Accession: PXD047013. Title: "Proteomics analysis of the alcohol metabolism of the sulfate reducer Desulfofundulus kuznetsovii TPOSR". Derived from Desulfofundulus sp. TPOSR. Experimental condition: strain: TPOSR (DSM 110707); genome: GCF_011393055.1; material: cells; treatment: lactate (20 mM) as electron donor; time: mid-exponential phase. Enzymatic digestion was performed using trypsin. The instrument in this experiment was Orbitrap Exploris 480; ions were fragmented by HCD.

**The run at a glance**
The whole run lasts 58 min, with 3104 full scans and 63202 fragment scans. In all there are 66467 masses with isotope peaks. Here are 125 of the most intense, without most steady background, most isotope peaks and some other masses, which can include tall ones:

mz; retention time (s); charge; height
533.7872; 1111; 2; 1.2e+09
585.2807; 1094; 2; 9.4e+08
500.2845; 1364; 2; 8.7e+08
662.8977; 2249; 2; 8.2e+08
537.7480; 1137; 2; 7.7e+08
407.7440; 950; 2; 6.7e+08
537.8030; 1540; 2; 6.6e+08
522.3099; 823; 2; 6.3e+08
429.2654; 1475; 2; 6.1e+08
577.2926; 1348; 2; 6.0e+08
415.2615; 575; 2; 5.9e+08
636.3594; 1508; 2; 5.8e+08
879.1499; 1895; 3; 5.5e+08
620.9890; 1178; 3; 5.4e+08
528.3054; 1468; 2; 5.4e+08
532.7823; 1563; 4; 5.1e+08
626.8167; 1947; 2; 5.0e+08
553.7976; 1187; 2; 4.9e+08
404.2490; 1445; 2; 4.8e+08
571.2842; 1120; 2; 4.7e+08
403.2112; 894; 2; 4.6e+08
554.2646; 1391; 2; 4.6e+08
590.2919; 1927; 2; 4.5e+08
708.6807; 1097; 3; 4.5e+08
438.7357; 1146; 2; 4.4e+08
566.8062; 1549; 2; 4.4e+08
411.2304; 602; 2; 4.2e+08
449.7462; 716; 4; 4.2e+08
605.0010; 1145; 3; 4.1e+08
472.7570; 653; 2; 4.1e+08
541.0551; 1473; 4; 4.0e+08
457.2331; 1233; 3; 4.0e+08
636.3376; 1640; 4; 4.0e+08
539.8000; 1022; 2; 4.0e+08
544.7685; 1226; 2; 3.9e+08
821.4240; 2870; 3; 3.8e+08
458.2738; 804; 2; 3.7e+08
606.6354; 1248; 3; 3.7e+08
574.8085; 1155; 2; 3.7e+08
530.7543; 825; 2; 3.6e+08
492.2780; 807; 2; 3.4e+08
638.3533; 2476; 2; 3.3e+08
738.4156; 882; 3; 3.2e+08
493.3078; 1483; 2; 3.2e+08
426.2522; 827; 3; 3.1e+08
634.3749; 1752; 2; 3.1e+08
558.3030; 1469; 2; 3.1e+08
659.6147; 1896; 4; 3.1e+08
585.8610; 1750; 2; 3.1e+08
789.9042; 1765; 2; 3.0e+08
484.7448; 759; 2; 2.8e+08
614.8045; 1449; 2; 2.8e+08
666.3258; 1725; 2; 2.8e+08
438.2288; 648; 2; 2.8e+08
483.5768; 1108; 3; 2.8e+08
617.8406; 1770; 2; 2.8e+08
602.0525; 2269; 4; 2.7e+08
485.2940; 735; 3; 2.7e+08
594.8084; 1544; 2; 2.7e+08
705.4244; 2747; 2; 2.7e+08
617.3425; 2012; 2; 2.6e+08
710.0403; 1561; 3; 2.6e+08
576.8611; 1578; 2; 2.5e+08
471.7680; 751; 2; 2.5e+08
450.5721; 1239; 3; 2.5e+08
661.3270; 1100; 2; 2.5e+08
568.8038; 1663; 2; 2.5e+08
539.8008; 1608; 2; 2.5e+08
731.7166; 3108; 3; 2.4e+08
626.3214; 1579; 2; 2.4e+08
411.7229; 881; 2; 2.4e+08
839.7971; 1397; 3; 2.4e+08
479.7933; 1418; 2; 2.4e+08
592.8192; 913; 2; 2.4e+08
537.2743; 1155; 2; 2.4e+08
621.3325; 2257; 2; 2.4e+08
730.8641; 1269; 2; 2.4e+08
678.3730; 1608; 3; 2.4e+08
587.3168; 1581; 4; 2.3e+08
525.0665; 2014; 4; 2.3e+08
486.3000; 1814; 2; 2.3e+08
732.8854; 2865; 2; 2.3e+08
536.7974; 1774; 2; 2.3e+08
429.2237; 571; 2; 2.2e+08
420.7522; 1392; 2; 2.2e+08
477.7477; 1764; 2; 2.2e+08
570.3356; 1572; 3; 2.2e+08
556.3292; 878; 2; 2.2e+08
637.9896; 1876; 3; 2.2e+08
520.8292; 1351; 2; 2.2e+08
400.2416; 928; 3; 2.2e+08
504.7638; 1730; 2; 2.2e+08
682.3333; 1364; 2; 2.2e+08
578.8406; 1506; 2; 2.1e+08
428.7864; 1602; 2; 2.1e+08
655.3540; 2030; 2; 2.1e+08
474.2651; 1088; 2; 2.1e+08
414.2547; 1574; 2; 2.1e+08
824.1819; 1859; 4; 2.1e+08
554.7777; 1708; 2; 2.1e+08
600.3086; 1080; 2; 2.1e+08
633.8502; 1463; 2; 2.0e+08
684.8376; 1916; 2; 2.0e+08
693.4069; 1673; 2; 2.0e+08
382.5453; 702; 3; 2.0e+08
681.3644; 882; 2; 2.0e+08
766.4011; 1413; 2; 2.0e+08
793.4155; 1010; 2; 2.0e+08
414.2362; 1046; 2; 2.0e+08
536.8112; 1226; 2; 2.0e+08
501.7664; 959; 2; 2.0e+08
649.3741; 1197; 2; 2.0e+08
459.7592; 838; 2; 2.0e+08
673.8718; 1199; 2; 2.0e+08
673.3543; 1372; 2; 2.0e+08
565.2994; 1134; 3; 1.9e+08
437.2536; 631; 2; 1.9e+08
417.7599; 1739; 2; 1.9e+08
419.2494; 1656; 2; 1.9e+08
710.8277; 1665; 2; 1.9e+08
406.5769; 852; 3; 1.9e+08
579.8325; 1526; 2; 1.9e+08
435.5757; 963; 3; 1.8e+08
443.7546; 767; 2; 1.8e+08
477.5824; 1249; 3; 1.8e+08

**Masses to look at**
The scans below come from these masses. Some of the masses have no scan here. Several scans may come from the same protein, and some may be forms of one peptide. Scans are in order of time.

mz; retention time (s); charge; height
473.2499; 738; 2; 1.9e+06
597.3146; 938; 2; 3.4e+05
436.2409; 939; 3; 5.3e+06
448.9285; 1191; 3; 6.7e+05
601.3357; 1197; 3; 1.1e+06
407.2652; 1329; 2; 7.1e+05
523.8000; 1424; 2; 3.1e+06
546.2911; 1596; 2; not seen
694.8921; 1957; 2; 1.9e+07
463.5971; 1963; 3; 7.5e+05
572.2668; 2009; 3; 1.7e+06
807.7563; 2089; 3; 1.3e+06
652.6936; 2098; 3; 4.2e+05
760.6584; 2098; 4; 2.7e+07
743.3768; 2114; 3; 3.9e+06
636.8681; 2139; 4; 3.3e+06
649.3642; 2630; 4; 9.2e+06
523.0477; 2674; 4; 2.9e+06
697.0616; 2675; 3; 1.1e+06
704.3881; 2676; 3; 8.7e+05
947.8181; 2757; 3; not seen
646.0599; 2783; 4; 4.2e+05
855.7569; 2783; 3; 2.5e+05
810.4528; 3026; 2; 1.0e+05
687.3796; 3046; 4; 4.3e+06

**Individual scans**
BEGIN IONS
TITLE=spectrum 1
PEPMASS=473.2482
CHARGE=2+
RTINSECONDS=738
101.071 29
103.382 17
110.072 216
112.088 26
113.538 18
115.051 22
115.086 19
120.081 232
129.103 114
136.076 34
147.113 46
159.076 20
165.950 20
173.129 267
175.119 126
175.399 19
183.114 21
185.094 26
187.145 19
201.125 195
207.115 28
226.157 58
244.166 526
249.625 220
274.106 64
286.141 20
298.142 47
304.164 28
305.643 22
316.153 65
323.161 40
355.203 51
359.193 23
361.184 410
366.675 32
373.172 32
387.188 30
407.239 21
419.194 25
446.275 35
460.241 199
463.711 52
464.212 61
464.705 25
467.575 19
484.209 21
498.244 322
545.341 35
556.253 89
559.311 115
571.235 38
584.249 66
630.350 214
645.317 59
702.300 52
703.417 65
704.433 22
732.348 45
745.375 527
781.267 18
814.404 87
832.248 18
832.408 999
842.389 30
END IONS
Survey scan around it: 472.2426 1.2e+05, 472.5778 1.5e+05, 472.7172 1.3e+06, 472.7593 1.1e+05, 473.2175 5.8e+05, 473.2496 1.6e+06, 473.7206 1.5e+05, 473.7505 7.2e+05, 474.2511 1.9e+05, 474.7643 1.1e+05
Interpreted peaks: y1 = 147.113, y2 = 244.166, y4 = 460.241, y5 = 559.311, y6 = 630.350, y7 = 745.375, y8 = 832.408, b2 = 201.125, b3 = 316.153, b4 = 387.188, y1-H2O = 129.103, y2-H2O = 226.157, y8-H2O = 814.404, b2-H2O = 183.114, b3-H2O = 298.142, a2 = 173.129, a4 = 359.193, int. SN[Deamidated]A = 274.106, int. N[Deamidated]AV = 286.141, int. SN[Deamidated]AV = 373.172
Assignment: ISN[Deamidated]AVSEPK 99%
Source protein: Dissimilatory sulfite reductase beta subunit (SAMN02745219_00873, A0A1M6DA33, Desulfofundulus thermosubterraneus)

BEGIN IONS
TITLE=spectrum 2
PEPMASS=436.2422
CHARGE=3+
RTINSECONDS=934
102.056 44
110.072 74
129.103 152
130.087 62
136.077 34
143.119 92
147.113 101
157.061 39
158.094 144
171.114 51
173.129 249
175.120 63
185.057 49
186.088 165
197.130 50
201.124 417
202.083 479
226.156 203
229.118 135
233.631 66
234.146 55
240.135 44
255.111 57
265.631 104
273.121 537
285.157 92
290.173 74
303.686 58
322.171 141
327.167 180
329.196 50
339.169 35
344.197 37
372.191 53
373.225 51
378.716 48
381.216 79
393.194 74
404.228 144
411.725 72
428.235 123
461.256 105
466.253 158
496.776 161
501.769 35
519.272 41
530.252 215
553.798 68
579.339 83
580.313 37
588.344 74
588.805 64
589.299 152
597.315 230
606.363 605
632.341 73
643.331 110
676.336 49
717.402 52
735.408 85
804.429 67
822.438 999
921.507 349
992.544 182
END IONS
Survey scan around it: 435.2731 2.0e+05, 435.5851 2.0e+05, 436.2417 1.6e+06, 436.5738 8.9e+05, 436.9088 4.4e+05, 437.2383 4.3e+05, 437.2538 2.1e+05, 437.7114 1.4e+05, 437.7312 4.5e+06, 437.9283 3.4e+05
Interpreted peaks: y1 = 147.113, y2 = 234.146, y3 = 381.216, y5 = 606.363, y5^2 = 303.686, y6 = 735.408, y7 = 822.438, y7^2 = 411.725, y8 = 921.507, y8^2 = 461.256, y9 = 992.544, y9^2 = 496.776, y10^2 = 553.798, y11^2 = 597.315, b2 = 201.124, y1-H2O = 129.103, y1-NH3 = 130.087, y6-H2O = 717.402, y7-H2O = 804.429, y11-NH3^2 = 588.805, a2 = 173.129, int. AV-CO = 143.119, int. NA-CO = 158.094, int. AV = 171.114, int. NA = 186.088, int. SN = 202.083, int. PK = 226.156, int. SNA-H2O = 255.111, int. SNA = 273.121, int. NAV = 285.157, int. SNAV = 372.191, int. PKF = 373.225, imm(E) = 102.056
Assignment: ISNAVSEPKFSK 99%
Source protein: Dissimilatory sulfite reductase beta subunit (SAMN02745219_00873, A0A1M6DA33, Desulfofundulus thermosubterraneus)

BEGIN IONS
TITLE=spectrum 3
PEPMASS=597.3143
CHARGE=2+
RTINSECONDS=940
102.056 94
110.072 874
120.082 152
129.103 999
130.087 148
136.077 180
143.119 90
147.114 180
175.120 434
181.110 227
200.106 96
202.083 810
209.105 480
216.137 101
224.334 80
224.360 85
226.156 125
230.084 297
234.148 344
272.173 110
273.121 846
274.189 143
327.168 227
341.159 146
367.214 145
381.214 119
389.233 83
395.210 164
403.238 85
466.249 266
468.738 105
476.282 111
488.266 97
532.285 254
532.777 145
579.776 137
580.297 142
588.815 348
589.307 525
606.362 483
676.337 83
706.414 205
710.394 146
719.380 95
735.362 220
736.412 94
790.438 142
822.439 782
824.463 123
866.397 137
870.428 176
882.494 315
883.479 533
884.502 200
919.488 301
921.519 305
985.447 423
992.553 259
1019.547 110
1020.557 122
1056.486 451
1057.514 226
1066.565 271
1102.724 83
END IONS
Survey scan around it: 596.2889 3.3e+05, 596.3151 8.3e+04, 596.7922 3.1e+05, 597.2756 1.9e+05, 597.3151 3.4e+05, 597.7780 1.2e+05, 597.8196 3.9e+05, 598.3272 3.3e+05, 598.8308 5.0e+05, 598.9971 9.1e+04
Relative to scan 2, this peptide measures about 113.09 Da lighter. The two peak together, so the shorter may have broken off the longer in the ion source. Recurring here: scan 2's y1, y2, y3, y5, y7, y8 and y9.
Interpreted peaks: y1 = 147.114, y2 = 234.148, y3 = 381.214, y5 = 606.362, y7 = 822.439, y8 = 921.519, y9 = 992.553, b2 = 202.083, b3 = 273.121, y1-H2O = 129.103, y1-NH3 = 130.087, y2-H2O = 216.137, y9-NH3^2 = 488.266, imm(E) = 102.056, imm(F) = 120.082
Assignment: SNAVSEPKFSK 99%
Source protein: Dissimilatory sulfite reductase beta subunit (SAMN02745219_00873, A0A1M6DA33, Desulfofundulus thermosubterraneus)

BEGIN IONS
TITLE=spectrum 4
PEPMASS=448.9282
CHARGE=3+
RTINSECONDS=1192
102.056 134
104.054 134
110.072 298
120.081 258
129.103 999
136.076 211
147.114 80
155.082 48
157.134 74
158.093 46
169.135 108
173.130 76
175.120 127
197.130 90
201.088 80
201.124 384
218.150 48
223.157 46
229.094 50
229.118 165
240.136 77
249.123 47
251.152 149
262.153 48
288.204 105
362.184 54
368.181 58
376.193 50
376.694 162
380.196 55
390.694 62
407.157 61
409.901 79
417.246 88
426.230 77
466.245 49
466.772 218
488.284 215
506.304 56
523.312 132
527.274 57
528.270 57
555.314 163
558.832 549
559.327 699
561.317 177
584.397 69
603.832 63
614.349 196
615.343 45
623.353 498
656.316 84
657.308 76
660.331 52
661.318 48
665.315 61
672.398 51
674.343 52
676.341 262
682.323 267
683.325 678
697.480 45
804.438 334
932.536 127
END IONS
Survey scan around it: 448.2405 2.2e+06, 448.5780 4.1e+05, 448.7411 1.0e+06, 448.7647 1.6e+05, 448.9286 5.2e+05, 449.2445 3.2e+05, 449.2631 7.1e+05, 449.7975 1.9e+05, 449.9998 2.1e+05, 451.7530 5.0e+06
Interpreted peaks: y1 = 175.120, y2 = 262.153, y4 = 561.317, y5 = 676.341, y6 = 804.438, y7 = 932.536, y7^2 = 466.772, y8^2 = 523.312, y9^2 = 558.832, y10^2 = 623.353, b2 = 229.118, y1-NH3 = 158.093, y10-H2O^2 = 614.349, a2 = 201.124, imm(E) = 102.056
Assignment: VEALKKDLWSR 99%
Source protein: Dissimilatory sulfite reductase beta subunit (SAMN02745219_00873, A0A1M6DA33, Desulfofundulus thermosubterraneus)

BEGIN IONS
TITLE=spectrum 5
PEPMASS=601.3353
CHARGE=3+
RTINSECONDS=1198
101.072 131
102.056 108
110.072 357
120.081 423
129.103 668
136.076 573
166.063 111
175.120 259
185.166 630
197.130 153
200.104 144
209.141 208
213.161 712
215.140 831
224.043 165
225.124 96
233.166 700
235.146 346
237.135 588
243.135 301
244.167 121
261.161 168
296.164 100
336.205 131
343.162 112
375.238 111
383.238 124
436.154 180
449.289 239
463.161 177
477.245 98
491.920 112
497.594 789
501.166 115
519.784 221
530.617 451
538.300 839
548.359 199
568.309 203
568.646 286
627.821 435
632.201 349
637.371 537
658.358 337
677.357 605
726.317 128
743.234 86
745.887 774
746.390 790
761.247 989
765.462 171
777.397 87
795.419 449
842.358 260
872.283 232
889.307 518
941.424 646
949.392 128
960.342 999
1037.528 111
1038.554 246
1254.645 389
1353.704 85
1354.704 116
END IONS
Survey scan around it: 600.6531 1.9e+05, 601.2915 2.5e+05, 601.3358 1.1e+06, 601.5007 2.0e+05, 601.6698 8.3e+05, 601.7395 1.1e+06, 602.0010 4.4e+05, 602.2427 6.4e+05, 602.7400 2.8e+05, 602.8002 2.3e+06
Interpreted peaks: y1 = 175.120, y3 = 375.238, y4 = 538.300, y5 = 637.371, y6 = 765.462, y6^2 = 383.238, y9 = 1038.554, y9^2 = 519.784, y11 = 1254.645, y11^2 = 627.821, y12 = 1353.704, y12^2 = 677.357, y13^2 = 745.887, y13^3 = 497.594, y14^2 = 795.419, y14^3 = 530.617, y15^3 = 568.309, b2 = 213.161, b4 = 449.289, b5 = 548.359, b10 = 1037.528, a2 = 185.166, int. VHV = 336.205, imm(E) = 102.056, imm(H) = 110.072, imm(Y) = 136.076, y15^3 13C = 568.646, y13^2 13C = 746.390, y12 13C = 1354.704
Assignment: VLVHVSETGDKVYTVR 99%
Source protein: Dissimilatory sulfite reductase beta subunit (SAMN02745219_00873, A0A1M6DA33, Desulfofundulus thermosubterraneus)

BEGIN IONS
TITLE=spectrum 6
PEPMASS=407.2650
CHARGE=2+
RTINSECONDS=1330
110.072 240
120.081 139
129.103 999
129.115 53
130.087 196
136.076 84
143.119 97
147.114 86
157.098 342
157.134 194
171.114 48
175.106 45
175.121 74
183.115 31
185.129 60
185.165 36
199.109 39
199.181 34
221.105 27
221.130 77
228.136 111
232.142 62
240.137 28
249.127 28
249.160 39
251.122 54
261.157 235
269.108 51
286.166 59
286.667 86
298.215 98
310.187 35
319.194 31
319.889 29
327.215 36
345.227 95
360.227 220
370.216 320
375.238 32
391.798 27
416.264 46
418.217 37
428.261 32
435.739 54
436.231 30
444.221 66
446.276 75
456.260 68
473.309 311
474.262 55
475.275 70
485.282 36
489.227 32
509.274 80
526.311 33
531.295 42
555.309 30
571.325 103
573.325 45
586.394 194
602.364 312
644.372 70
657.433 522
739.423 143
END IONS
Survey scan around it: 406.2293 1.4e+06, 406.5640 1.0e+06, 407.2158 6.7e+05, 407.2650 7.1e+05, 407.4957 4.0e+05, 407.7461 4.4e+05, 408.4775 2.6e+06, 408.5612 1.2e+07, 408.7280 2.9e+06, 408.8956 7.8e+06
Interpreted peaks: y1 = 147.114, y3 = 261.157, y4 = 360.227, y5 = 473.309, y6 = 586.394, y7 = 657.433, b2 = 157.098, b3 = 228.136, y1-NH3 = 130.087, a2 = 129.103, int. VA-CO = 143.119, int. AI-CO = 157.134, int. VA = 171.114, int. AI = 185.129, int. AIL = 298.215
Assignment: GVAILVGGK 99%
Source protein: Dissimilatory sulfite reductase beta subunit (SAMN02745219_00873, A0A1M6DA33, Desulfofundulus thermosubterraneus)

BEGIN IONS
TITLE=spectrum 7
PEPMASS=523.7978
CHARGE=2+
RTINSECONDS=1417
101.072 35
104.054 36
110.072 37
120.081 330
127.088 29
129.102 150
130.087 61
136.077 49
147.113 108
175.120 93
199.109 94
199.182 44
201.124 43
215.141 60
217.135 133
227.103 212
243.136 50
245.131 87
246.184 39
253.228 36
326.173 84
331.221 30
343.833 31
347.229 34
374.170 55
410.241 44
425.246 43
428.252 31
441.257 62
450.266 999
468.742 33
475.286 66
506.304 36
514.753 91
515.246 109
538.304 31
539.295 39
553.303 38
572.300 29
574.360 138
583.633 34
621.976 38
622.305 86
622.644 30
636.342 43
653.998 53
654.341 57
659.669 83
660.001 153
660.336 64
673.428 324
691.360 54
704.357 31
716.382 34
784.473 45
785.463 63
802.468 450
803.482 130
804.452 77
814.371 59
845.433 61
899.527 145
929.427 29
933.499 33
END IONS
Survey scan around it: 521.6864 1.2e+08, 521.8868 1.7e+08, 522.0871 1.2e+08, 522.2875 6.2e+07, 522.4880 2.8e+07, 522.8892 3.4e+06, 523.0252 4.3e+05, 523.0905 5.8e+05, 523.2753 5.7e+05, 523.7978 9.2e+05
Interpreted peaks: y1 = 147.113, y2 = 246.184, y3 = 347.229, y4 = 475.286, y5 = 574.360, y6 = 673.428, y7 = 802.468, y8 = 899.527, y8^2 = 450.266, b2 = 245.131, b3 = 374.170, b5 = 572.300, y1-H2O = 129.102, y1-NH3 = 130.087, y8-H2O^2 = 441.257, a2 = 217.135, int. PE-CO = 199.109, int. TV = 201.124, int. PE = 227.103, int. PEV = 326.173, int. VVQT = 428.252, int. PEVVQ = 553.303, imm(Q) = 101.072, imm(F) = 120.081
Assignment: FPEVVQTVK 90%
Source protein: Dissimilatory sulfite reductase beta subunit (SAMN02745219_00873, A0A1M6DA33, Desulfofundulus thermosubterraneus)

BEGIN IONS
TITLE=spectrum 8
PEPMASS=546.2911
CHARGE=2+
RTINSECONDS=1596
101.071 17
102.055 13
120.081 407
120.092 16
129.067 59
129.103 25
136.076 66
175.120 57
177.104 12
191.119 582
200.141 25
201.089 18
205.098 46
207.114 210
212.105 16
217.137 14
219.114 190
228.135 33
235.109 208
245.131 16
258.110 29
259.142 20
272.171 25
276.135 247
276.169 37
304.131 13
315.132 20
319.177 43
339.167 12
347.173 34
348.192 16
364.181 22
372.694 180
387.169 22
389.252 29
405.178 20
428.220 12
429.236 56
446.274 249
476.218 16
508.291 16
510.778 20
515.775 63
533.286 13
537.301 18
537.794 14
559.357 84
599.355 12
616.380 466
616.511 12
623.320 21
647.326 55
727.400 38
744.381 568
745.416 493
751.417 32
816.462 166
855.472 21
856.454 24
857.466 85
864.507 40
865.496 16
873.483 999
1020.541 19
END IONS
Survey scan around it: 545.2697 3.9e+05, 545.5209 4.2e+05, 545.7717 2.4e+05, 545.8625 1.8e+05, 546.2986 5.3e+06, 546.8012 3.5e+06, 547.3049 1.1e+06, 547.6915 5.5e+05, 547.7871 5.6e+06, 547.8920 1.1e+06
Interpreted peaks: y1 = 175.120, y2 = 272.171, y4 = 533.286, y5 = 647.326, y6 = 744.381, y6^2 = 372.694, y7 = 857.466, y7^2 = 429.236, b2 = 235.109, b3 = 348.192, y6-NH3^2 = 364.181, a2 = 207.114, imm(F) = 120.081, imm(Y) = 136.076
Assignment: AYLPNNFPR 90%
Source protein: Dissimilatory sulfite reductase beta subunit (SAMN02745219_00873, A0A1M6DA33, Desulfofundulus thermosubterraneus)

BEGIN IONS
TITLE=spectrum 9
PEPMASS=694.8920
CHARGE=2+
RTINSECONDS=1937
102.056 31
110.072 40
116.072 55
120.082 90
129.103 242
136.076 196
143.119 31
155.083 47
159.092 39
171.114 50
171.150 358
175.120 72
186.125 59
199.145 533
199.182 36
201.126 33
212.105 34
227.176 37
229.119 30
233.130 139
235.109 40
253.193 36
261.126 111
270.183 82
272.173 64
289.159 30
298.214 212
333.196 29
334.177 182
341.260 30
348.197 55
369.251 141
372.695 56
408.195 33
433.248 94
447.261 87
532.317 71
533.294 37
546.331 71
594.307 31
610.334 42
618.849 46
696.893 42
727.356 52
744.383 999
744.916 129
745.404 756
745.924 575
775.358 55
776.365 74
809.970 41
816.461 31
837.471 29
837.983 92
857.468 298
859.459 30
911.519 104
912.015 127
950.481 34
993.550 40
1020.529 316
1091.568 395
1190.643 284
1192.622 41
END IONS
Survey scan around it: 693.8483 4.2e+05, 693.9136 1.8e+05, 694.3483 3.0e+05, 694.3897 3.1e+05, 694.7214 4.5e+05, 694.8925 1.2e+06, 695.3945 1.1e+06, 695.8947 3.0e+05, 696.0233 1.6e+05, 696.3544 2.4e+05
Against scan 8, the neutral mass is about 297.20 Da heavier. Recurring here: that scan's y1, y2, y6, y6^2 and y7. Shifted by that mass: that scan's b2 to 532.317 (b5 here).
Interpreted peaks: y1 = 175.120, y2 = 272.173, y6 = 744.383, y6^2 = 372.695, y7 = 857.468, y8 = 1020.529, y9 = 1091.568, y10 = 1190.643, b2 = 199.145, b3 = 298.214, b4 = 369.251, b5 = 532.317, y6-NH3 = 727.356, a2 = 171.150, int. VA-CO = 143.119, int. VA = 171.114, int. PN = 212.105, int. AY = 235.109, int. VVA = 270.183, int. VAY = 334.177, int. VVAY = 433.248, int. VAYL = 447.261, imm(F) = 120.082, imm(Y) = 136.076
Assignment: VVVAYLPNNFPR 99%
Source protein: Dissimilatory sulfite reductase beta subunit (SAMN02745219_00873, A0A1M6DA33, Desulfofundulus thermosubterraneus)

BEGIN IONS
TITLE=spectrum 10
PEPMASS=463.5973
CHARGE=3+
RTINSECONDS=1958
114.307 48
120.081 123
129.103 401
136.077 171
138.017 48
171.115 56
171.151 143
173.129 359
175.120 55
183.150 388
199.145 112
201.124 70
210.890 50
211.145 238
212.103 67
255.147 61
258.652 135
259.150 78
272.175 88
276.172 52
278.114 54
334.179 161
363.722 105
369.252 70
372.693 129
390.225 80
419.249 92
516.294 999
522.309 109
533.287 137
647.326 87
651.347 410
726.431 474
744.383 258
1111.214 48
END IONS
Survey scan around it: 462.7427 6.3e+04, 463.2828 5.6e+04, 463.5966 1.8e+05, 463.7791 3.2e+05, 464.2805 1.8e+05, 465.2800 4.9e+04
The same neutral mass as scan 9, in a different charge state and at about the same time. Shared peaks include that scan's b2, b4, y1, y2, y6 and y6^2.
Interpreted peaks: y1 = 175.120, y2 = 272.175, y4 = 533.287, y5 = 647.326, y6 = 744.383, y6^2 = 372.693, b2 = 199.145, b4 = 369.252, y2-NH3 = 255.147, a2 = 171.151, int. VAY = 334.179, imm(F) = 120.081, imm(Y) = 136.077
Assignment: VVVAYLPNNFPR 99%
Source protein: Dissimilatory sulfite reductase beta subunit (SAMN02745219_00873, A0A1M6DA33, Desulfofundulus thermosubterraneus)

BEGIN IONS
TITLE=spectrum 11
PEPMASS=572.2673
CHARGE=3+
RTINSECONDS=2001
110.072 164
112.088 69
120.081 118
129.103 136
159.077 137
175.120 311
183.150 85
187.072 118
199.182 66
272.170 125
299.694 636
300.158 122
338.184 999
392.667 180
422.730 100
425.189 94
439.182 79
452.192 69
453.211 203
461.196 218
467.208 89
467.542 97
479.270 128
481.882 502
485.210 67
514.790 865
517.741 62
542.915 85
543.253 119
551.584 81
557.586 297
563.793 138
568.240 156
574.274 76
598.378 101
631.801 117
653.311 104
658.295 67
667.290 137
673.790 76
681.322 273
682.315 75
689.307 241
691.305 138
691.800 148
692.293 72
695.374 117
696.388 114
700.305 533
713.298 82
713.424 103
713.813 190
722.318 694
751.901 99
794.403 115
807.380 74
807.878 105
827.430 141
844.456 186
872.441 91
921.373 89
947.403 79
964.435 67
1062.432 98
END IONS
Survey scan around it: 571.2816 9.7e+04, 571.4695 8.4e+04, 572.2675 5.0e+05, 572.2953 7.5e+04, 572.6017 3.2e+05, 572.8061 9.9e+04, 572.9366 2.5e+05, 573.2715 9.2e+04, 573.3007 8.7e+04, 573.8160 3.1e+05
Interpreted peaks: y1 = 175.120, y2 = 338.184, y3 = 453.211, y4 = 568.240, y5 = 681.322, y6 = 794.403, y10^2 = 673.790, y11^2 = 722.318, y11^3 = 481.882, y13^2 = 807.380, b2 = 159.077, b8 = 921.373, b8^2 = 461.196, b9^2 = 517.741, b10^2 = 574.274, b11^2 = 631.801, b12^2 = 689.307, y11-NH3^2 = 713.813, b8-H2O^2 = 452.192, imm(H) = 110.072, imm(R-NH3) = 112.088, imm(F) = 120.081, y13^2 13C = 807.878
Assignment: TGIPFTEHLIDDYR and a calcium ion in place of two protons (+37.947 Da), position not fixed by the fragments 90%
Source protein: Dissimilatory sulfite reductase beta subunit (SAMN02745219_00873, A0A1M6DA33, Desulfofundulus thermosubterraneus)

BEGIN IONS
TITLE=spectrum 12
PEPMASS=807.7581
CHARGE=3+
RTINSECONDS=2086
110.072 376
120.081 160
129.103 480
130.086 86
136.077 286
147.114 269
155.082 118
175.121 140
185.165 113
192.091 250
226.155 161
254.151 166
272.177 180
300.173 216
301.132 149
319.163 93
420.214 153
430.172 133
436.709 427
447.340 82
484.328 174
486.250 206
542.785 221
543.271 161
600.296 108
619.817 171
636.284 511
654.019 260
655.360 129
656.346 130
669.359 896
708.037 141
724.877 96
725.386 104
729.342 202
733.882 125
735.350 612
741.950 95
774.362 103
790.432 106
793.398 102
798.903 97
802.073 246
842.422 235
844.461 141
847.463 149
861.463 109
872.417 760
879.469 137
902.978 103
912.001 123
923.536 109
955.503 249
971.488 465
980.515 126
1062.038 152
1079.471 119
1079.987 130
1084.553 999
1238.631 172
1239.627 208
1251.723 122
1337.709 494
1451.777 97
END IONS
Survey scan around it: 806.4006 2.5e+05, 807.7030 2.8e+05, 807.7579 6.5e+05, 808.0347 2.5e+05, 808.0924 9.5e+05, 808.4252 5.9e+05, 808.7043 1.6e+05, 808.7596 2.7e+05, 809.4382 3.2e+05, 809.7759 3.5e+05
Interpreted peaks: -
Assignment: not identified

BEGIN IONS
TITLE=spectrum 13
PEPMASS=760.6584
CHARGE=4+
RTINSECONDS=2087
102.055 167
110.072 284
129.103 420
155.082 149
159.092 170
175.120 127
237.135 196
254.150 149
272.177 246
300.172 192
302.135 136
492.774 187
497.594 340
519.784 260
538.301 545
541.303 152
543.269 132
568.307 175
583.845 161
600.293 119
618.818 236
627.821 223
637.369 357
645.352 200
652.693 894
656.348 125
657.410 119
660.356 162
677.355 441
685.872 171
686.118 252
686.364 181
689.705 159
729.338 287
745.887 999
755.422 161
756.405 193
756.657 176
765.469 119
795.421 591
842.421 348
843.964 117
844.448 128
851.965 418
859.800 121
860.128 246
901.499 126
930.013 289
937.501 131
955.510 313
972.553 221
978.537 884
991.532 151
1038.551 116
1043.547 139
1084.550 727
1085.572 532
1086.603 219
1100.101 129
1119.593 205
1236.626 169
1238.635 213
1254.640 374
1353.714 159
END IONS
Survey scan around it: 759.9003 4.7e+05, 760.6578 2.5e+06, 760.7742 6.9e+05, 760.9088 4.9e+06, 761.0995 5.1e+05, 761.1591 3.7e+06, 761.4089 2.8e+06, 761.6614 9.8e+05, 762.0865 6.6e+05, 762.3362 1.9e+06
Against scan 5, the neutral mass is about 1237.62 Da heavier. The peaks in common include that scan's y11, y11^2, y12, y12^2, y13^2, y13^3, y14^2 and y15^3.
Interpreted peaks: y1 = 175.120, y4 = 538.301, y5 = 637.369, y6 = 765.469, y9 = 1038.551, y9^2 = 519.784, y11 = 1254.640, y11^2 = 627.821, y12 = 1353.714, y12^2 = 677.355, y13^2 = 745.887, y13^3 = 497.594, y14^2 = 795.421, y15^2 = 851.965, y15^3 = 568.307, y16^2 = 901.499, y17^2 = 930.013, y18^2 = 978.537, y18^3 = 652.693, y23^3 = 859.800, b2 = 300.172, b4 = 600.293, b5 = 729.338, b6 = 842.421, b8 = 1084.550, b10 = 1238.635, b14^2 = 843.964, y11-H2O = 1236.626, y11-H2O^2 = 618.818, a2 = 272.177, precursor-NH3^4 = 756.405, int. PG = 155.082, int. VH = 237.135, int. PGV = 254.150, imm(E) = 102.055, imm(H) = 110.072, imm(W) = 159.092, precursor-NH3^4 13C = 756.657, y23^3 13C = 860.128
Assignment: WLYHEIVE[Methyl]PGVLVHVSETGDKVYTVR 65%
Source protein: Dissimilatory sulfite reductase beta subunit (SAMN02745219_00873, A0A1M6DA33, Desulfofundulus thermosubterraneus), if the peptide is right

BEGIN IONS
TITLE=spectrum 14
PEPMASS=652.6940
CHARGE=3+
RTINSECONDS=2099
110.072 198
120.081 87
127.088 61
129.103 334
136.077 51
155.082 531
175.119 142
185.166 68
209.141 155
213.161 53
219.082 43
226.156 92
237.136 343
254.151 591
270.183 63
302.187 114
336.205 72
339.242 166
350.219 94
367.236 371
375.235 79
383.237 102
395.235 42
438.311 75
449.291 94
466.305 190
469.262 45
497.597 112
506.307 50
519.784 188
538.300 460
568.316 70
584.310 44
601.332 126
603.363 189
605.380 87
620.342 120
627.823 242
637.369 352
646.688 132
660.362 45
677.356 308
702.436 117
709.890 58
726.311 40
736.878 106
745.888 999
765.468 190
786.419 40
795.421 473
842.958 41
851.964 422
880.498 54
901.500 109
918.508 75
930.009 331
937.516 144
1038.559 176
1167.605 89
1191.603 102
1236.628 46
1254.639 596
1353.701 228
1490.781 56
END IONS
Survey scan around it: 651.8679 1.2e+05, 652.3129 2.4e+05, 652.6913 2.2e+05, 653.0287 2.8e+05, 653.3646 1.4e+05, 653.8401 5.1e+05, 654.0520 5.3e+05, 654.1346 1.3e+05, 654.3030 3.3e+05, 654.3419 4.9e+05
Against scan 5, the neutral mass is about 154.08 Da heavier. The peaks in common include that scan's y9^2, y11, y11^2, y12, y12^2, y13^2, y14^2 and y15^3. Shifted by that mass: scan 5's b2 to 367.236 (b4 here), b4 to 603.363 (b6 here), b5 to 702.436 (b7 here), b10 to 1191.603 (b12 here).
Interpreted peaks: y1 = 175.119, y3 = 375.235, y4 = 538.300, y5 = 637.369, y6 = 765.468, y6^2 = 383.237, y7 = 880.498, y8 = 937.516, y8^2 = 469.262, y9 = 1038.559, y9^2 = 519.784, y10 = 1167.605, y10^2 = 584.310, y11 = 1254.639, y11^2 = 627.823, y12 = 1353.701, y12^2 = 677.356, y13 = 1490.781, y13^2 = 745.888, y14^2 = 795.421, y15^2 = 851.964, y15^3 = 568.316, y16^2 = 901.500, y16^3 = 601.332, y17^2 = 930.009, b2 = 155.082, b3 = 254.151, b4 = 367.236, b5 = 466.305, b6 = 603.363, b6^2 = 302.187, b7 = 702.436, b8^2 = 395.235, b9 = 918.508, b12 = 1191.603, b13^2 = 660.362, b14^2 = 709.890, y5-NH3 = 620.342, y11-H2O = 1236.628, y13-H2O^2 = 736.878, y14-H2O^2 = 786.419, y15-H2O^2 = 842.958, a2 = 127.088, a3 = 226.156, a4 = 339.242, a5 = 438.311, precursor-H2O^3 = 646.688, int. VL-CO = 185.166, int. VH-CO = 209.141, int. VL = 213.161, int. VH = 237.136, int. GVL = 270.183, int. VHV = 336.205, int. LVH = 350.219, int. VLVH = 449.291, imm(H) = 110.072, imm(Y) = 136.077
Assignment: PGVLVHVSETGDKVYTVR 99%
Source protein: Dissimilatory sulfite reductase beta subunit (SAMN02745219_00873, A0A1M6DA33, Desulfofundulus thermosubterraneus)

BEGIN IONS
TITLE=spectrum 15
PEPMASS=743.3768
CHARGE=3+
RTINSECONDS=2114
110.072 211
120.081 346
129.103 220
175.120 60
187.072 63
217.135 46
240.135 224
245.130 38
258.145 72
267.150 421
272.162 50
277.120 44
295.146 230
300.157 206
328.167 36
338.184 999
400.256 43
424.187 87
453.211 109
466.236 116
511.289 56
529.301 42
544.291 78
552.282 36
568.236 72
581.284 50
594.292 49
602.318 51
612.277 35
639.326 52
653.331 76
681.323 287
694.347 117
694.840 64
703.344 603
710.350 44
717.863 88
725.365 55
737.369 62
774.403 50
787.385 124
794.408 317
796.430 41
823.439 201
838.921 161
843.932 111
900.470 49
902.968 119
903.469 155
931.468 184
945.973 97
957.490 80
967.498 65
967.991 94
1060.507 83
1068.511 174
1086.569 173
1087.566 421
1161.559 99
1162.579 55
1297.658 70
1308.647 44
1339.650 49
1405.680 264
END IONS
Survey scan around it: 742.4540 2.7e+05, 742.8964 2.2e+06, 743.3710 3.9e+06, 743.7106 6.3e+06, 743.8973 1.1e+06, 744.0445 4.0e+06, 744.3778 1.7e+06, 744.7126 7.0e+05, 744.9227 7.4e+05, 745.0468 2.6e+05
Against scan 11, this peptide measures about 513.33 Da heavier. The peaks in common include scan 11's y1, y2, y3, y4, y5 and y6. Moved by the same mass, divided by the ion's charge: scan 11's b8^2 to 717.863 (b12^2 here), b9^2 to 774.403 (b13^2 here), b12^2 to 945.973 (b16^2 here).
Interpreted peaks: y1 = 175.120, y2 = 338.184, y3 = 453.211, y4 = 568.236, y5 = 681.323, y6 = 794.408, y7 = 931.468, y7^2 = 466.236, y8 = 1060.507, y9 = 1161.559, y9^2 = 581.284, y11 = 1405.680, y11^2 = 703.344, y14^2 = 838.921, y15^2 = 902.968, y15^3 = 602.318, y16^2 = 967.498, b2 = 295.146, b3 = 424.187, b4 = 552.282, b5 = 653.331, b6 = 710.350, b7 = 823.439, b11 = 1297.658, b12^2 = 717.863, b13^2 = 774.403, b16^2 = 945.973, b8-NH3 = 903.469, a2 = 267.150, precursor-H2O^3 = 737.369, int. PF-CO = 217.135, int. EK-H2O = 240.135, int. PF = 245.130, int. EK = 258.145, int. TGI = 272.162, int. FE = 277.120, int. KTGI = 400.256, int. PFTEH = 612.277, int. PFTEHL = 725.365, imm(H) = 110.072, imm(F) = 120.081
Assignment: FFEKTGIPFTEHLIDDYR 99%
Source protein: Dissimilatory sulfite reductase beta subunit (SAMN02745219_00873, A0A1M6DA33, Desulfofundulus thermosubterraneus)

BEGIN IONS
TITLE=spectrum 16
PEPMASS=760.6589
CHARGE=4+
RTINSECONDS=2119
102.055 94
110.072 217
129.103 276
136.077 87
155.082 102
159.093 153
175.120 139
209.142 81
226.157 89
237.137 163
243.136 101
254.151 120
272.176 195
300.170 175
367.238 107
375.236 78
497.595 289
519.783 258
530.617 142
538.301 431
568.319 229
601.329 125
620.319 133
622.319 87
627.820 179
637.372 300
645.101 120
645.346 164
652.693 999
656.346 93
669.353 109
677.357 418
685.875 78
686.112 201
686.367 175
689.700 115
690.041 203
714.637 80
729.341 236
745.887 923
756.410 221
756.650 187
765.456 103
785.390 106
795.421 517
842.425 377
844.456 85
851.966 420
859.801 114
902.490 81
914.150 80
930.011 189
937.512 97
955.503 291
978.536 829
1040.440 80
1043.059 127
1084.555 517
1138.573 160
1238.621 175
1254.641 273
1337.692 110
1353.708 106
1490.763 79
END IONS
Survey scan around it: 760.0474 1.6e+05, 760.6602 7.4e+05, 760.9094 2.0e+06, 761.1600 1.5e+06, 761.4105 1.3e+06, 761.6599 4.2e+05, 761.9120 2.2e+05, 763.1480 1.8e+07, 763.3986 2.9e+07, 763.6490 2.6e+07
Interpreted peaks: -
Assignment: no peptide assigned

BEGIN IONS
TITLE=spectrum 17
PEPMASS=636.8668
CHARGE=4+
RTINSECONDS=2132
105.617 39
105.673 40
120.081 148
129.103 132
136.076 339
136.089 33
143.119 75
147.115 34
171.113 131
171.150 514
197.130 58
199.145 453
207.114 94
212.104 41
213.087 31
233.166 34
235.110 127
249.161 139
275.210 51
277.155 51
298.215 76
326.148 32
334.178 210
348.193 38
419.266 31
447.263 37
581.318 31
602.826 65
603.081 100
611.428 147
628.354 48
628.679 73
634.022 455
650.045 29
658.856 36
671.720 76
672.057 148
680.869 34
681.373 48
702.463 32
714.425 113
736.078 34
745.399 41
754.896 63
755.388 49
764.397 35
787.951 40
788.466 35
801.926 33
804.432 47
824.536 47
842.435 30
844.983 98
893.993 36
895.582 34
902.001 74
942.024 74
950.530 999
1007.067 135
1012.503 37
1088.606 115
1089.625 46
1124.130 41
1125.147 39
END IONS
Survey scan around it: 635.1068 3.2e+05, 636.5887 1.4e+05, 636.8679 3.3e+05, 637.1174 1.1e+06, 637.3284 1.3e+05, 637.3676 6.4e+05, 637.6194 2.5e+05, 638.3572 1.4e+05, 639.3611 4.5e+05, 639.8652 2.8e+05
Relative to scan 9, this peptide measures about 1155.67 Da heavier. The peaks in common include scan 9's b2 and b3. Moved by the same mass, divided by the ion's charge: scan 9's y6^2 to 950.530 (y16^2 here).
Interpreted peaks: y1 = 147.115, y2 = 275.210, y6 = 702.463, y12^2 = 714.425, y13^2 = 787.951, y14^2 = 844.983, y15^2 = 902.001, y16^2 = 950.530, y16^3 = 634.022, y17^2 = 1007.067, y17^3 = 671.720, y18^2 = 1088.606, y19^2 = 1124.130, b2 = 199.145, b3 = 298.215, y1-H2O = 129.103, y16-NH3^2 = 942.024, a2 = 171.150, int. VA-CO = 143.119, int. VA = 171.113, int. AY-CO = 207.114, int. PN = 212.104, int. AY = 235.110, int. YL-CO = 249.161, int. YL = 277.155, int. PNN = 326.148, int. VAY = 334.178, int. AYL = 348.193, int. VAYL = 447.263, imm(F) = 120.081, imm(Y) = 136.076, y17^3 13C = 672.057
Assignment: VVVAYLPNNFPRFPEVVQTVKK 99%
Source protein: Dissimilatory sulfite reductase beta subunit (SAMN02745219_00873, A0A1M6DA33, Desulfofundulus thermosubterraneus)

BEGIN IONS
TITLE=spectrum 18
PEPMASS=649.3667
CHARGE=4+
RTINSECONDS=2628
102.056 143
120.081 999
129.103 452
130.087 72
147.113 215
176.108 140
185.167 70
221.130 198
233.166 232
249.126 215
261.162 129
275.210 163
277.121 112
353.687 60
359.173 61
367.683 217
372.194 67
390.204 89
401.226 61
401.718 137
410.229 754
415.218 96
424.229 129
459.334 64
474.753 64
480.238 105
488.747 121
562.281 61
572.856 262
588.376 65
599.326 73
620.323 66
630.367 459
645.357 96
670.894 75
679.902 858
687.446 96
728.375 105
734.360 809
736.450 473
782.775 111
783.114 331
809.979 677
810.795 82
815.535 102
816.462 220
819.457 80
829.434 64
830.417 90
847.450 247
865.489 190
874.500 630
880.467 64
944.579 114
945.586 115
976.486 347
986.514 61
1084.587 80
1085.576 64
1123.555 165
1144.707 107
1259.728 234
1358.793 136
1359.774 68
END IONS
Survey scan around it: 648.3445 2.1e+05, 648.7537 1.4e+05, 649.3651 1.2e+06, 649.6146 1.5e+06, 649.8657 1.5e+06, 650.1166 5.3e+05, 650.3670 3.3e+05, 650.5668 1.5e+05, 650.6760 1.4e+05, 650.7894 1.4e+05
Interpreted peaks: y1 = 147.113, y2 = 275.210, y4 = 459.334, y5 = 588.376, y6 = 687.446, y7 = 815.535, y8 = 944.579, y10 = 1144.707, y10^2 = 572.856, y11 = 1259.728, y11^2 = 630.367, y12 = 1358.793, y12^2 = 679.902, y13^2 = 736.450, y14^2 = 809.979, y15^2 = 874.500, y20^3 = 782.775, y21^3 = 816.462, b2 = 249.126, b5 = 620.323, b6 = 734.360, b6^2 = 367.683, b7 = 847.450, b7^2 = 424.229, b8 = 976.486, b8^2 = 488.747, b9 = 1123.555, b9^2 = 562.281, y1-H2O = 129.103, y1-NH3 = 130.087, y12-H2O^2 = 670.894, y15-H2O^2 = 865.489, b6-NH3^2 = 359.173, b7-H2O = 829.434, b7-NH3 = 830.417, b7-H2O^2 = 415.218, b8-NH3^2 = 480.238, a2 = 221.130, a7 = 819.457, int. FI-CO = 233.166, int. FI = 261.162, int. EF = 277.121, int. IEF-H2O = 372.194, int. IEF = 390.204, imm(E) = 102.056, imm(F) = 120.081, y8 13C = 945.586
Assignment: FTTRNNIEFIVDSLEKVEALKK 99%
Source protein: Dissimilatory sulfite reductase beta subunit (SAMN02745219_00873, A0A1M6DA33, Desulfofundulus thermosubterraneus)

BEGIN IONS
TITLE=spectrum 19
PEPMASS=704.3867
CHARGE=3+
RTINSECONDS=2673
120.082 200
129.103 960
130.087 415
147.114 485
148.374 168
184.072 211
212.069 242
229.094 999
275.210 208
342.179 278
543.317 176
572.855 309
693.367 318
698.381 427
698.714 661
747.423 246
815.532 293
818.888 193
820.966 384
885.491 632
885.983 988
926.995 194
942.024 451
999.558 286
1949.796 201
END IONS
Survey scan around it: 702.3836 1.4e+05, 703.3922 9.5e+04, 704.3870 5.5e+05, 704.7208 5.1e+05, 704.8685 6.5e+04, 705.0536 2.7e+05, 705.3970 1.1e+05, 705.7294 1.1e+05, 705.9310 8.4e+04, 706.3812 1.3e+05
Interpreted peaks: y1 = 147.114, y2 = 275.210, y7 = 815.532, y10^2 = 572.855, y13^2 = 747.423, y14^2 = 820.966, y15^2 = 885.491, y16^2 = 942.024, b2 = 229.094, b3 = 342.179, y1-H2O = 129.103, y1-NH3 = 130.087, b2-NH3 = 212.069, precursor-H2O^3 = 698.381, precursor-NH3^3 = 698.714, imm(F) = 120.082
Assignment: NNIEFIVDSLEKVEALKK, carrying a sodium ion in place of a proton (+21.982 Da) at an undetermined site 40%
Source protein: Dissimilatory sulfite reductase beta subunit (SAMN02745219_00873, A0A1M6DA33, Desulfofundulus thermosubterraneus), if the peptide is right

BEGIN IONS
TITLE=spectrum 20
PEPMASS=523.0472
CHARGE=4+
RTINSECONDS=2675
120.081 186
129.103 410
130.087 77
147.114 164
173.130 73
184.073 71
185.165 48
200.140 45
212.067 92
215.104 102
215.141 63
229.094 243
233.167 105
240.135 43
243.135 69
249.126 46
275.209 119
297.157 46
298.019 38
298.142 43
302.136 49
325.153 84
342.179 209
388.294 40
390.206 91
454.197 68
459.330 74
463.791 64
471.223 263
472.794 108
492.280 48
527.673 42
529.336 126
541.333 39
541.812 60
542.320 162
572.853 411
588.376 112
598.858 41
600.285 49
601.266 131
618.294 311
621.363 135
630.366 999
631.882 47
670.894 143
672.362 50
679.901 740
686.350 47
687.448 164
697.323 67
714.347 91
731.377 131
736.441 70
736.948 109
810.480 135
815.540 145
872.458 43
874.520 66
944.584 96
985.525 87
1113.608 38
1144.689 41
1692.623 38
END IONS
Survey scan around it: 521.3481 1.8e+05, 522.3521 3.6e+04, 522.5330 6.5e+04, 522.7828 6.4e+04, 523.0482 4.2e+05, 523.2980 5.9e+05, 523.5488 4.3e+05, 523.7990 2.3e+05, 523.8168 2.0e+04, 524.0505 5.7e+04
Compared with scan 18, the neutral mass is about 505.28 Da lighter. Recurring here: that scan's y6, y7, y8, y10, y10^2, y11^2, y12^2 and y13^2. Shifted by that mass: scan 18's b7 to 342.179 (b3 here).
Interpreted peaks: y1 = 147.114, y2 = 275.209, y3 = 388.294, y4 = 459.330, y5 = 588.376, y6 = 687.448, y7 = 815.540, y8 = 944.584, y8^2 = 472.794, y9^2 = 529.336, y10 = 1144.689, y10^2 = 572.853, y11^2 = 630.366, y12^2 = 679.901, y13^2 = 736.441, b2 = 229.094, b3 = 342.179, b4 = 471.223, b5 = 618.294, b6 = 731.377, y1-H2O = 129.103, y1-NH3 = 130.087, y8-H2O^2 = 463.791, y11-H2O^2 = 621.363, y12-H2O^2 = 670.894, b2-NH3 = 212.067, b3-NH3 = 325.153, b4-NH3 = 454.197, b5-H2O = 600.285, b5-NH3 = 601.266, b6-NH3 = 714.347, int. VD = 215.104, int. IE-CO = 215.141, int. IE = 243.135, int. VDS = 302.136, int. IEF = 390.206, imm(F) = 120.081, y13^2 13C = 736.948
Assignment: NNIEFIVDSLEKVEALKK 99%
Source protein: Dissimilatory sulfite reductase beta subunit (SAMN02745219_00873, A0A1M6DA33, Desulfofundulus thermosubterraneus)

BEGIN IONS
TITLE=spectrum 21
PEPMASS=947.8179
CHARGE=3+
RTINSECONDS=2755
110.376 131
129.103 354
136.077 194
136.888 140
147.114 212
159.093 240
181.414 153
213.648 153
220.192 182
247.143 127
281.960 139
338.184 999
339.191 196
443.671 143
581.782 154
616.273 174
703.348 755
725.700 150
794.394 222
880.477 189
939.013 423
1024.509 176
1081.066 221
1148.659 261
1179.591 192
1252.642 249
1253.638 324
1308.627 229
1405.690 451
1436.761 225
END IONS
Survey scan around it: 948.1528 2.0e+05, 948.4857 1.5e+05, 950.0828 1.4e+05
Relative to scan 15, the neutral mass is about 613.32 Da heavier. The peaks in common include scan 15's y2, y6, y11 and y11^2. Moved by the same mass, divided by the ion's charge: scan 15's b7 to 1436.761 (b12 here), b12^2 to 1024.509 (b17^2 here), b13^2 to 1081.066 (b18^2 here), b16^2 to 1252.642 (b21^2 here).
Interpreted peaks: y2 = 338.184, y6 = 794.394, y10 = 1308.627, y11 = 1405.690, y11^2 = 703.348, b12 = 1436.761, b17^2 = 1024.509, b18^2 = 1081.066, b21^2 = 1252.642, imm(Y) = 136.077, imm(W) = 159.093
Assignment: IGWEKFFEKTGIPFTEHLIDDYR 60%
Source protein: Dissimilatory sulfite reductase beta subunit (SAMN02745219_00873, A0A1M6DA33, Desulfofundulus thermosubterraneus), if the peptide is right

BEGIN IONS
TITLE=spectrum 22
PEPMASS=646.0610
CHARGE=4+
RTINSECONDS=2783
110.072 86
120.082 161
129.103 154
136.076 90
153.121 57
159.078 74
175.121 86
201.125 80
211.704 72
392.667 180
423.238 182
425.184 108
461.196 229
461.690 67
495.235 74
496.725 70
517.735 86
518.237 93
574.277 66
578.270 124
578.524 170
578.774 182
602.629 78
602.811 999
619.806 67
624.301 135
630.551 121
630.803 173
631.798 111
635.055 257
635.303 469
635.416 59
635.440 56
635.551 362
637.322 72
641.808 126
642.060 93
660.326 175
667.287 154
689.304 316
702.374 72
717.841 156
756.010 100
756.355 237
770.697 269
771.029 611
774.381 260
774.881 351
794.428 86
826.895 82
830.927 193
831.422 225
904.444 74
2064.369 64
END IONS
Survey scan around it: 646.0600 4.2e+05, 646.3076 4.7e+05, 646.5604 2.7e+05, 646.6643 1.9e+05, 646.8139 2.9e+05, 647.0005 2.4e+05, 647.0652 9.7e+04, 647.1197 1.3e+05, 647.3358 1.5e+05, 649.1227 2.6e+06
Interpreted peaks: y1 = 175.121, y3 = 423.238, y9^2 = 602.811, y10^2 = 660.326, y11^2 = 717.841, y12^2 = 774.381, y13^2 = 830.927, y18^3 = 770.697, y18^4 = 578.270, b2 = 159.078, b8^2 = 461.196, b9^2 = 517.735, b10^2 = 574.277, b11^2 = 631.798, b12^2 = 689.304, precursor-NH3^4 = 641.808, imm(H) = 110.072, imm(F) = 120.082, imm(Y) = 136.076, b9^2 13C = 518.237, y18^4 13C = 578.524, y18^4 13C2 = 578.774, precursor-NH3^4 13C = 642.060, y18^3 13C = 771.029, y12^2 13C = 774.881, y13^2 13C = 831.422
Assignment: TGIPFTEHLIDDYRLAYDTFR plus a calcium ion in place of two protons (+37.947 Da), site not determined 40%
Source protein: Dissimilatory sulfite reductase beta subunit (SAMN02745219_00873, A0A1M6DA33, Desulfofundulus thermosubterraneus), if the peptide is right

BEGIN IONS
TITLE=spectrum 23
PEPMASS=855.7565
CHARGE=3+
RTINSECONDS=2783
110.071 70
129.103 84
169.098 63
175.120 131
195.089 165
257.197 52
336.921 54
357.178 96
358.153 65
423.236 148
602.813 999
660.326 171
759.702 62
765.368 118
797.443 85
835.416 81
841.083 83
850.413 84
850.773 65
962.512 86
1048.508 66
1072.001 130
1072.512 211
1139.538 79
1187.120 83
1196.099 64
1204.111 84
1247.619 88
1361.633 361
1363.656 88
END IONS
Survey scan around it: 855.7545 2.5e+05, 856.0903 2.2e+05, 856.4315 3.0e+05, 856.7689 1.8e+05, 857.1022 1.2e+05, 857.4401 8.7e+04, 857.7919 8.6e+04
Interpreted peaks: y1 = 175.120, y3 = 423.236, y9^2 = 602.813, y10^2 = 660.326, y19^2 = 1204.111, b12 = 1361.633, b18^2 = 1072.001, y12-H2O^2 = 765.368, imm(H) = 110.071
Assignment: TGIPFTEHLIDDYRLAYDTFR with a sodium ion in place of a proton (+21.982 Da); the site is not settled 40%
Source protein: Dissimilatory sulfite reductase beta subunit (SAMN02745219_00873, A0A1M6DA33, Desulfofundulus thermosubterraneus), if the peptide is right

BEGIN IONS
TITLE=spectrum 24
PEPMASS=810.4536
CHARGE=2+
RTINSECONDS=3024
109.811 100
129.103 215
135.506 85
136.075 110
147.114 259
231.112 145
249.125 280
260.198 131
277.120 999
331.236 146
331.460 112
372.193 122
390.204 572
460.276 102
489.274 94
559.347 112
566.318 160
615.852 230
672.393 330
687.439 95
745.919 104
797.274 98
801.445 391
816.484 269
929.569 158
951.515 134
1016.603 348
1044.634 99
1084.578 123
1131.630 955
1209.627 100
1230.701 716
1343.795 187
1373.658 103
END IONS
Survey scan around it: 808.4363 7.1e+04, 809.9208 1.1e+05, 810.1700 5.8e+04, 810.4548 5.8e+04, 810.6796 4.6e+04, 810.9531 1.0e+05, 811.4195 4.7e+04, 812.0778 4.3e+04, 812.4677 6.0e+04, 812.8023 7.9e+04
Interpreted peaks: y1 = 147.114, y2 = 260.198, y3 = 331.236, y4 = 460.276, y5 = 559.347, y6 = 687.439, y7 = 816.484, y8 = 929.569, y9 = 1016.603, y10 = 1131.630, y10^2 = 566.318, y11 = 1230.701, y11^2 = 615.852, y12 = 1343.795, y12^2 = 672.393, b2 = 277.120, b3 = 390.204, b4 = 489.274, y1-H2O = 129.103, b3-H2O = 372.193, a2 = 249.125, precursor-H2O^2 = 801.445
Assignment: EFIVDSLEKVEALK 99%
Source protein: Dissimilatory sulfite reductase beta subunit (SAMN02745219_00873, A0A1M6DA33, Desulfofundulus thermosubterraneus)

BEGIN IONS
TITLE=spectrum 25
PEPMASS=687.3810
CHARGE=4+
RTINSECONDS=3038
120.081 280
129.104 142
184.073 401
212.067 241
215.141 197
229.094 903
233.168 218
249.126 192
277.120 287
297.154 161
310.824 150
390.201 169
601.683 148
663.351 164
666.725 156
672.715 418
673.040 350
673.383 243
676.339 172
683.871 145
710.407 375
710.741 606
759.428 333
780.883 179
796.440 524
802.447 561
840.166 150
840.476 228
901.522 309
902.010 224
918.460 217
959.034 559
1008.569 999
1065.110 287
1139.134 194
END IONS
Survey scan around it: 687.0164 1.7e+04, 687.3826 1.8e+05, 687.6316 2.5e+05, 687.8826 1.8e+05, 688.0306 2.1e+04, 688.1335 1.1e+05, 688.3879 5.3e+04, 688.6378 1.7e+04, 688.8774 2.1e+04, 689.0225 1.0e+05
Compared with scan 20, this peptide measures about 657.34 Da heavier. Shared peaks include that scan's b2. Shifted by that mass, divided by the ion's charge: that scan's y10^2 to 901.522 (y15^2 here), y11^2 to 959.034 (y16^2 here), y12^2 to 1008.569 (y17^2 here), y13^2 to 1065.110 (y18^2 here).
Interpreted peaks: y5 = 676.339, y15^2 = 901.522, y16^2 = 959.034, y17^2 = 1008.569, y17^3 = 672.715, y18^2 = 1065.110, y18^3 = 710.407, y19^3 = 759.428, y20^3 = 802.447, b2 = 229.094, b2-NH3 = 212.067, int. EF-CO = 249.126, int. EF = 277.120, imm(F) = 120.081, y18^3 13C = 710.741
Assignment: NNIEFIVDSLEKVEALKKDLWSR 90%
Source protein: Dissimilatory sulfite reductase beta subunit (SAMN02745219_00873, A0A1M6DA33, Desulfofundulus thermosubterraneus)

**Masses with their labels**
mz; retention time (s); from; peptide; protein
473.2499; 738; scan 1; ISN[Deamidated]AVSEPK; Dissimilatory sulfite reductase beta subunit (A0A1M6DA33)
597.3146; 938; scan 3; SNAVSEPKFSK; Dissimilatory sulfite reductase beta subunit (A0A1M6DA33)
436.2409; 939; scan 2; ISNAVSEPKFSK; Dissimilatory sulfite reductase beta subunit (A0A1M6DA33)
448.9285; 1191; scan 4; VEALKKDLWSR; Dissimilatory sulfite reductase beta subunit (A0A1M6DA33)
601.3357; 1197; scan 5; VLVHVSETGDKVYTVR; Dissimilatory sulfite reductase beta subunit (A0A1M6DA33)
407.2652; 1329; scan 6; GVAILVGGK; Dissimilatory sulfite reductase beta subunit (A0A1M6DA33)
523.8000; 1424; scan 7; FPEVVQTVK; Dissimilatory sulfite reductase beta subunit (A0A1M6DA33)
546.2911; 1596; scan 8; AYLPNNFPR; Dissimilatory sulfite reductase beta subunit (A0A1M6DA33)
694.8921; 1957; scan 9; VVVAYLPNNFPR; Dissimilatory sulfite reductase beta subunit (A0A1M6DA33)
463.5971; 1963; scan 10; VVVAYLPNNFPR; Dissimilatory sulfite reductase beta subunit (A0A1M6DA33)
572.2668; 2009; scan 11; TGIPFTEHLIDDYR with a calcium ion in place of two protons (+37.947 Da); the site is not settled; Dissimilatory sulfite reductase beta subunit (A0A1M6DA33)
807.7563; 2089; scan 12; unknown; -
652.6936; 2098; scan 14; PGVLVHVSETGDKVYTVR; Dissimilatory sulfite reductase beta subunit (A0A1M6DA33)
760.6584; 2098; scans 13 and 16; WLYHEIVE[Methyl]PGVLVHVSETGDKVYTVR (uncertain); Dissimilatory sulfite reductase beta subunit (A0A1M6DA33), if the peptide is right
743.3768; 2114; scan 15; FFEKTGIPFTEHLIDDYR; Dissimilatory sulfite reductase beta subunit (A0A1M6DA33)
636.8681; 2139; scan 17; VVVAYLPNNFPRFPEVVQTVKK; Dissimilatory sulfite reductase beta subunit (A0A1M6DA33)
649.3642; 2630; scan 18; FTTRNNIEFIVDSLEKVEALKK; Dissimilatory sulfite reductase beta subunit (A0A1M6DA33)
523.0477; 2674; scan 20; NNIEFIVDSLEKVEALKK; Dissimilatory sulfite reductase beta subunit (A0A1M6DA33)
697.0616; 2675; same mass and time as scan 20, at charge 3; NNIEFIVDSLEKVEALKK; Dissimilatory sulfite reductase beta subunit (A0A1M6DA33)
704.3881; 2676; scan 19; NNIEFIVDSLEKVEALKK plus a sodium ion in place of a proton (+21.982 Da), site not determined (only a guess); Dissimilatory sulfite reductase beta subunit (A0A1M6DA33), if the peptide is right
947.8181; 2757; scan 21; IGWEKFFEKTGIPFTEHLIDDYR (uncertain); Dissimilatory sulfite reductase beta subunit (A0A1M6DA33), if the peptide is right
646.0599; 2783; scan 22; TGIPFTEHLIDDYRLAYDTFR plus a calcium ion in place of two protons (+37.947 Da), site not determined (only a guess); Dissimilatory sulfite reductase beta subunit (A0A1M6DA33), if the peptide is right
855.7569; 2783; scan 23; TGIPFTEHLIDDYRLAYDTFR + a sodium ion in place of a proton (+21.982 Da) (site open) (only a guess); Dissimilatory sulfite reductase beta subunit (A0A1M6DA33), if the peptide is right
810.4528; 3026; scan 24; EFIVDSLEKVEALK; Dissimilatory sulfite reductase beta subunit (A0A1M6DA33)
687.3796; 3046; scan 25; NNIEFIVDSLEKVEALKKDLWSR; Dissimilatory sulfite reductase beta subunit (A0A1M6DA33)

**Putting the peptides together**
- Scans 1, 2, 3, 4, 5, 6, 7, 8, 9, 10, 11, 14, 15, 17, 18, 20, 24 and 25: 17 peptides of Dissimilatory sulfite reductase beta subunit (SAMN02745219_00873, A0A1M6DA33, Desulfofundulus thermosubterraneus). These scans cover residues 52-69, 98-124, 280-322 and 349-366 of its 395 residues. Scans 13, 19, 21, 22 and 23 may belong here too.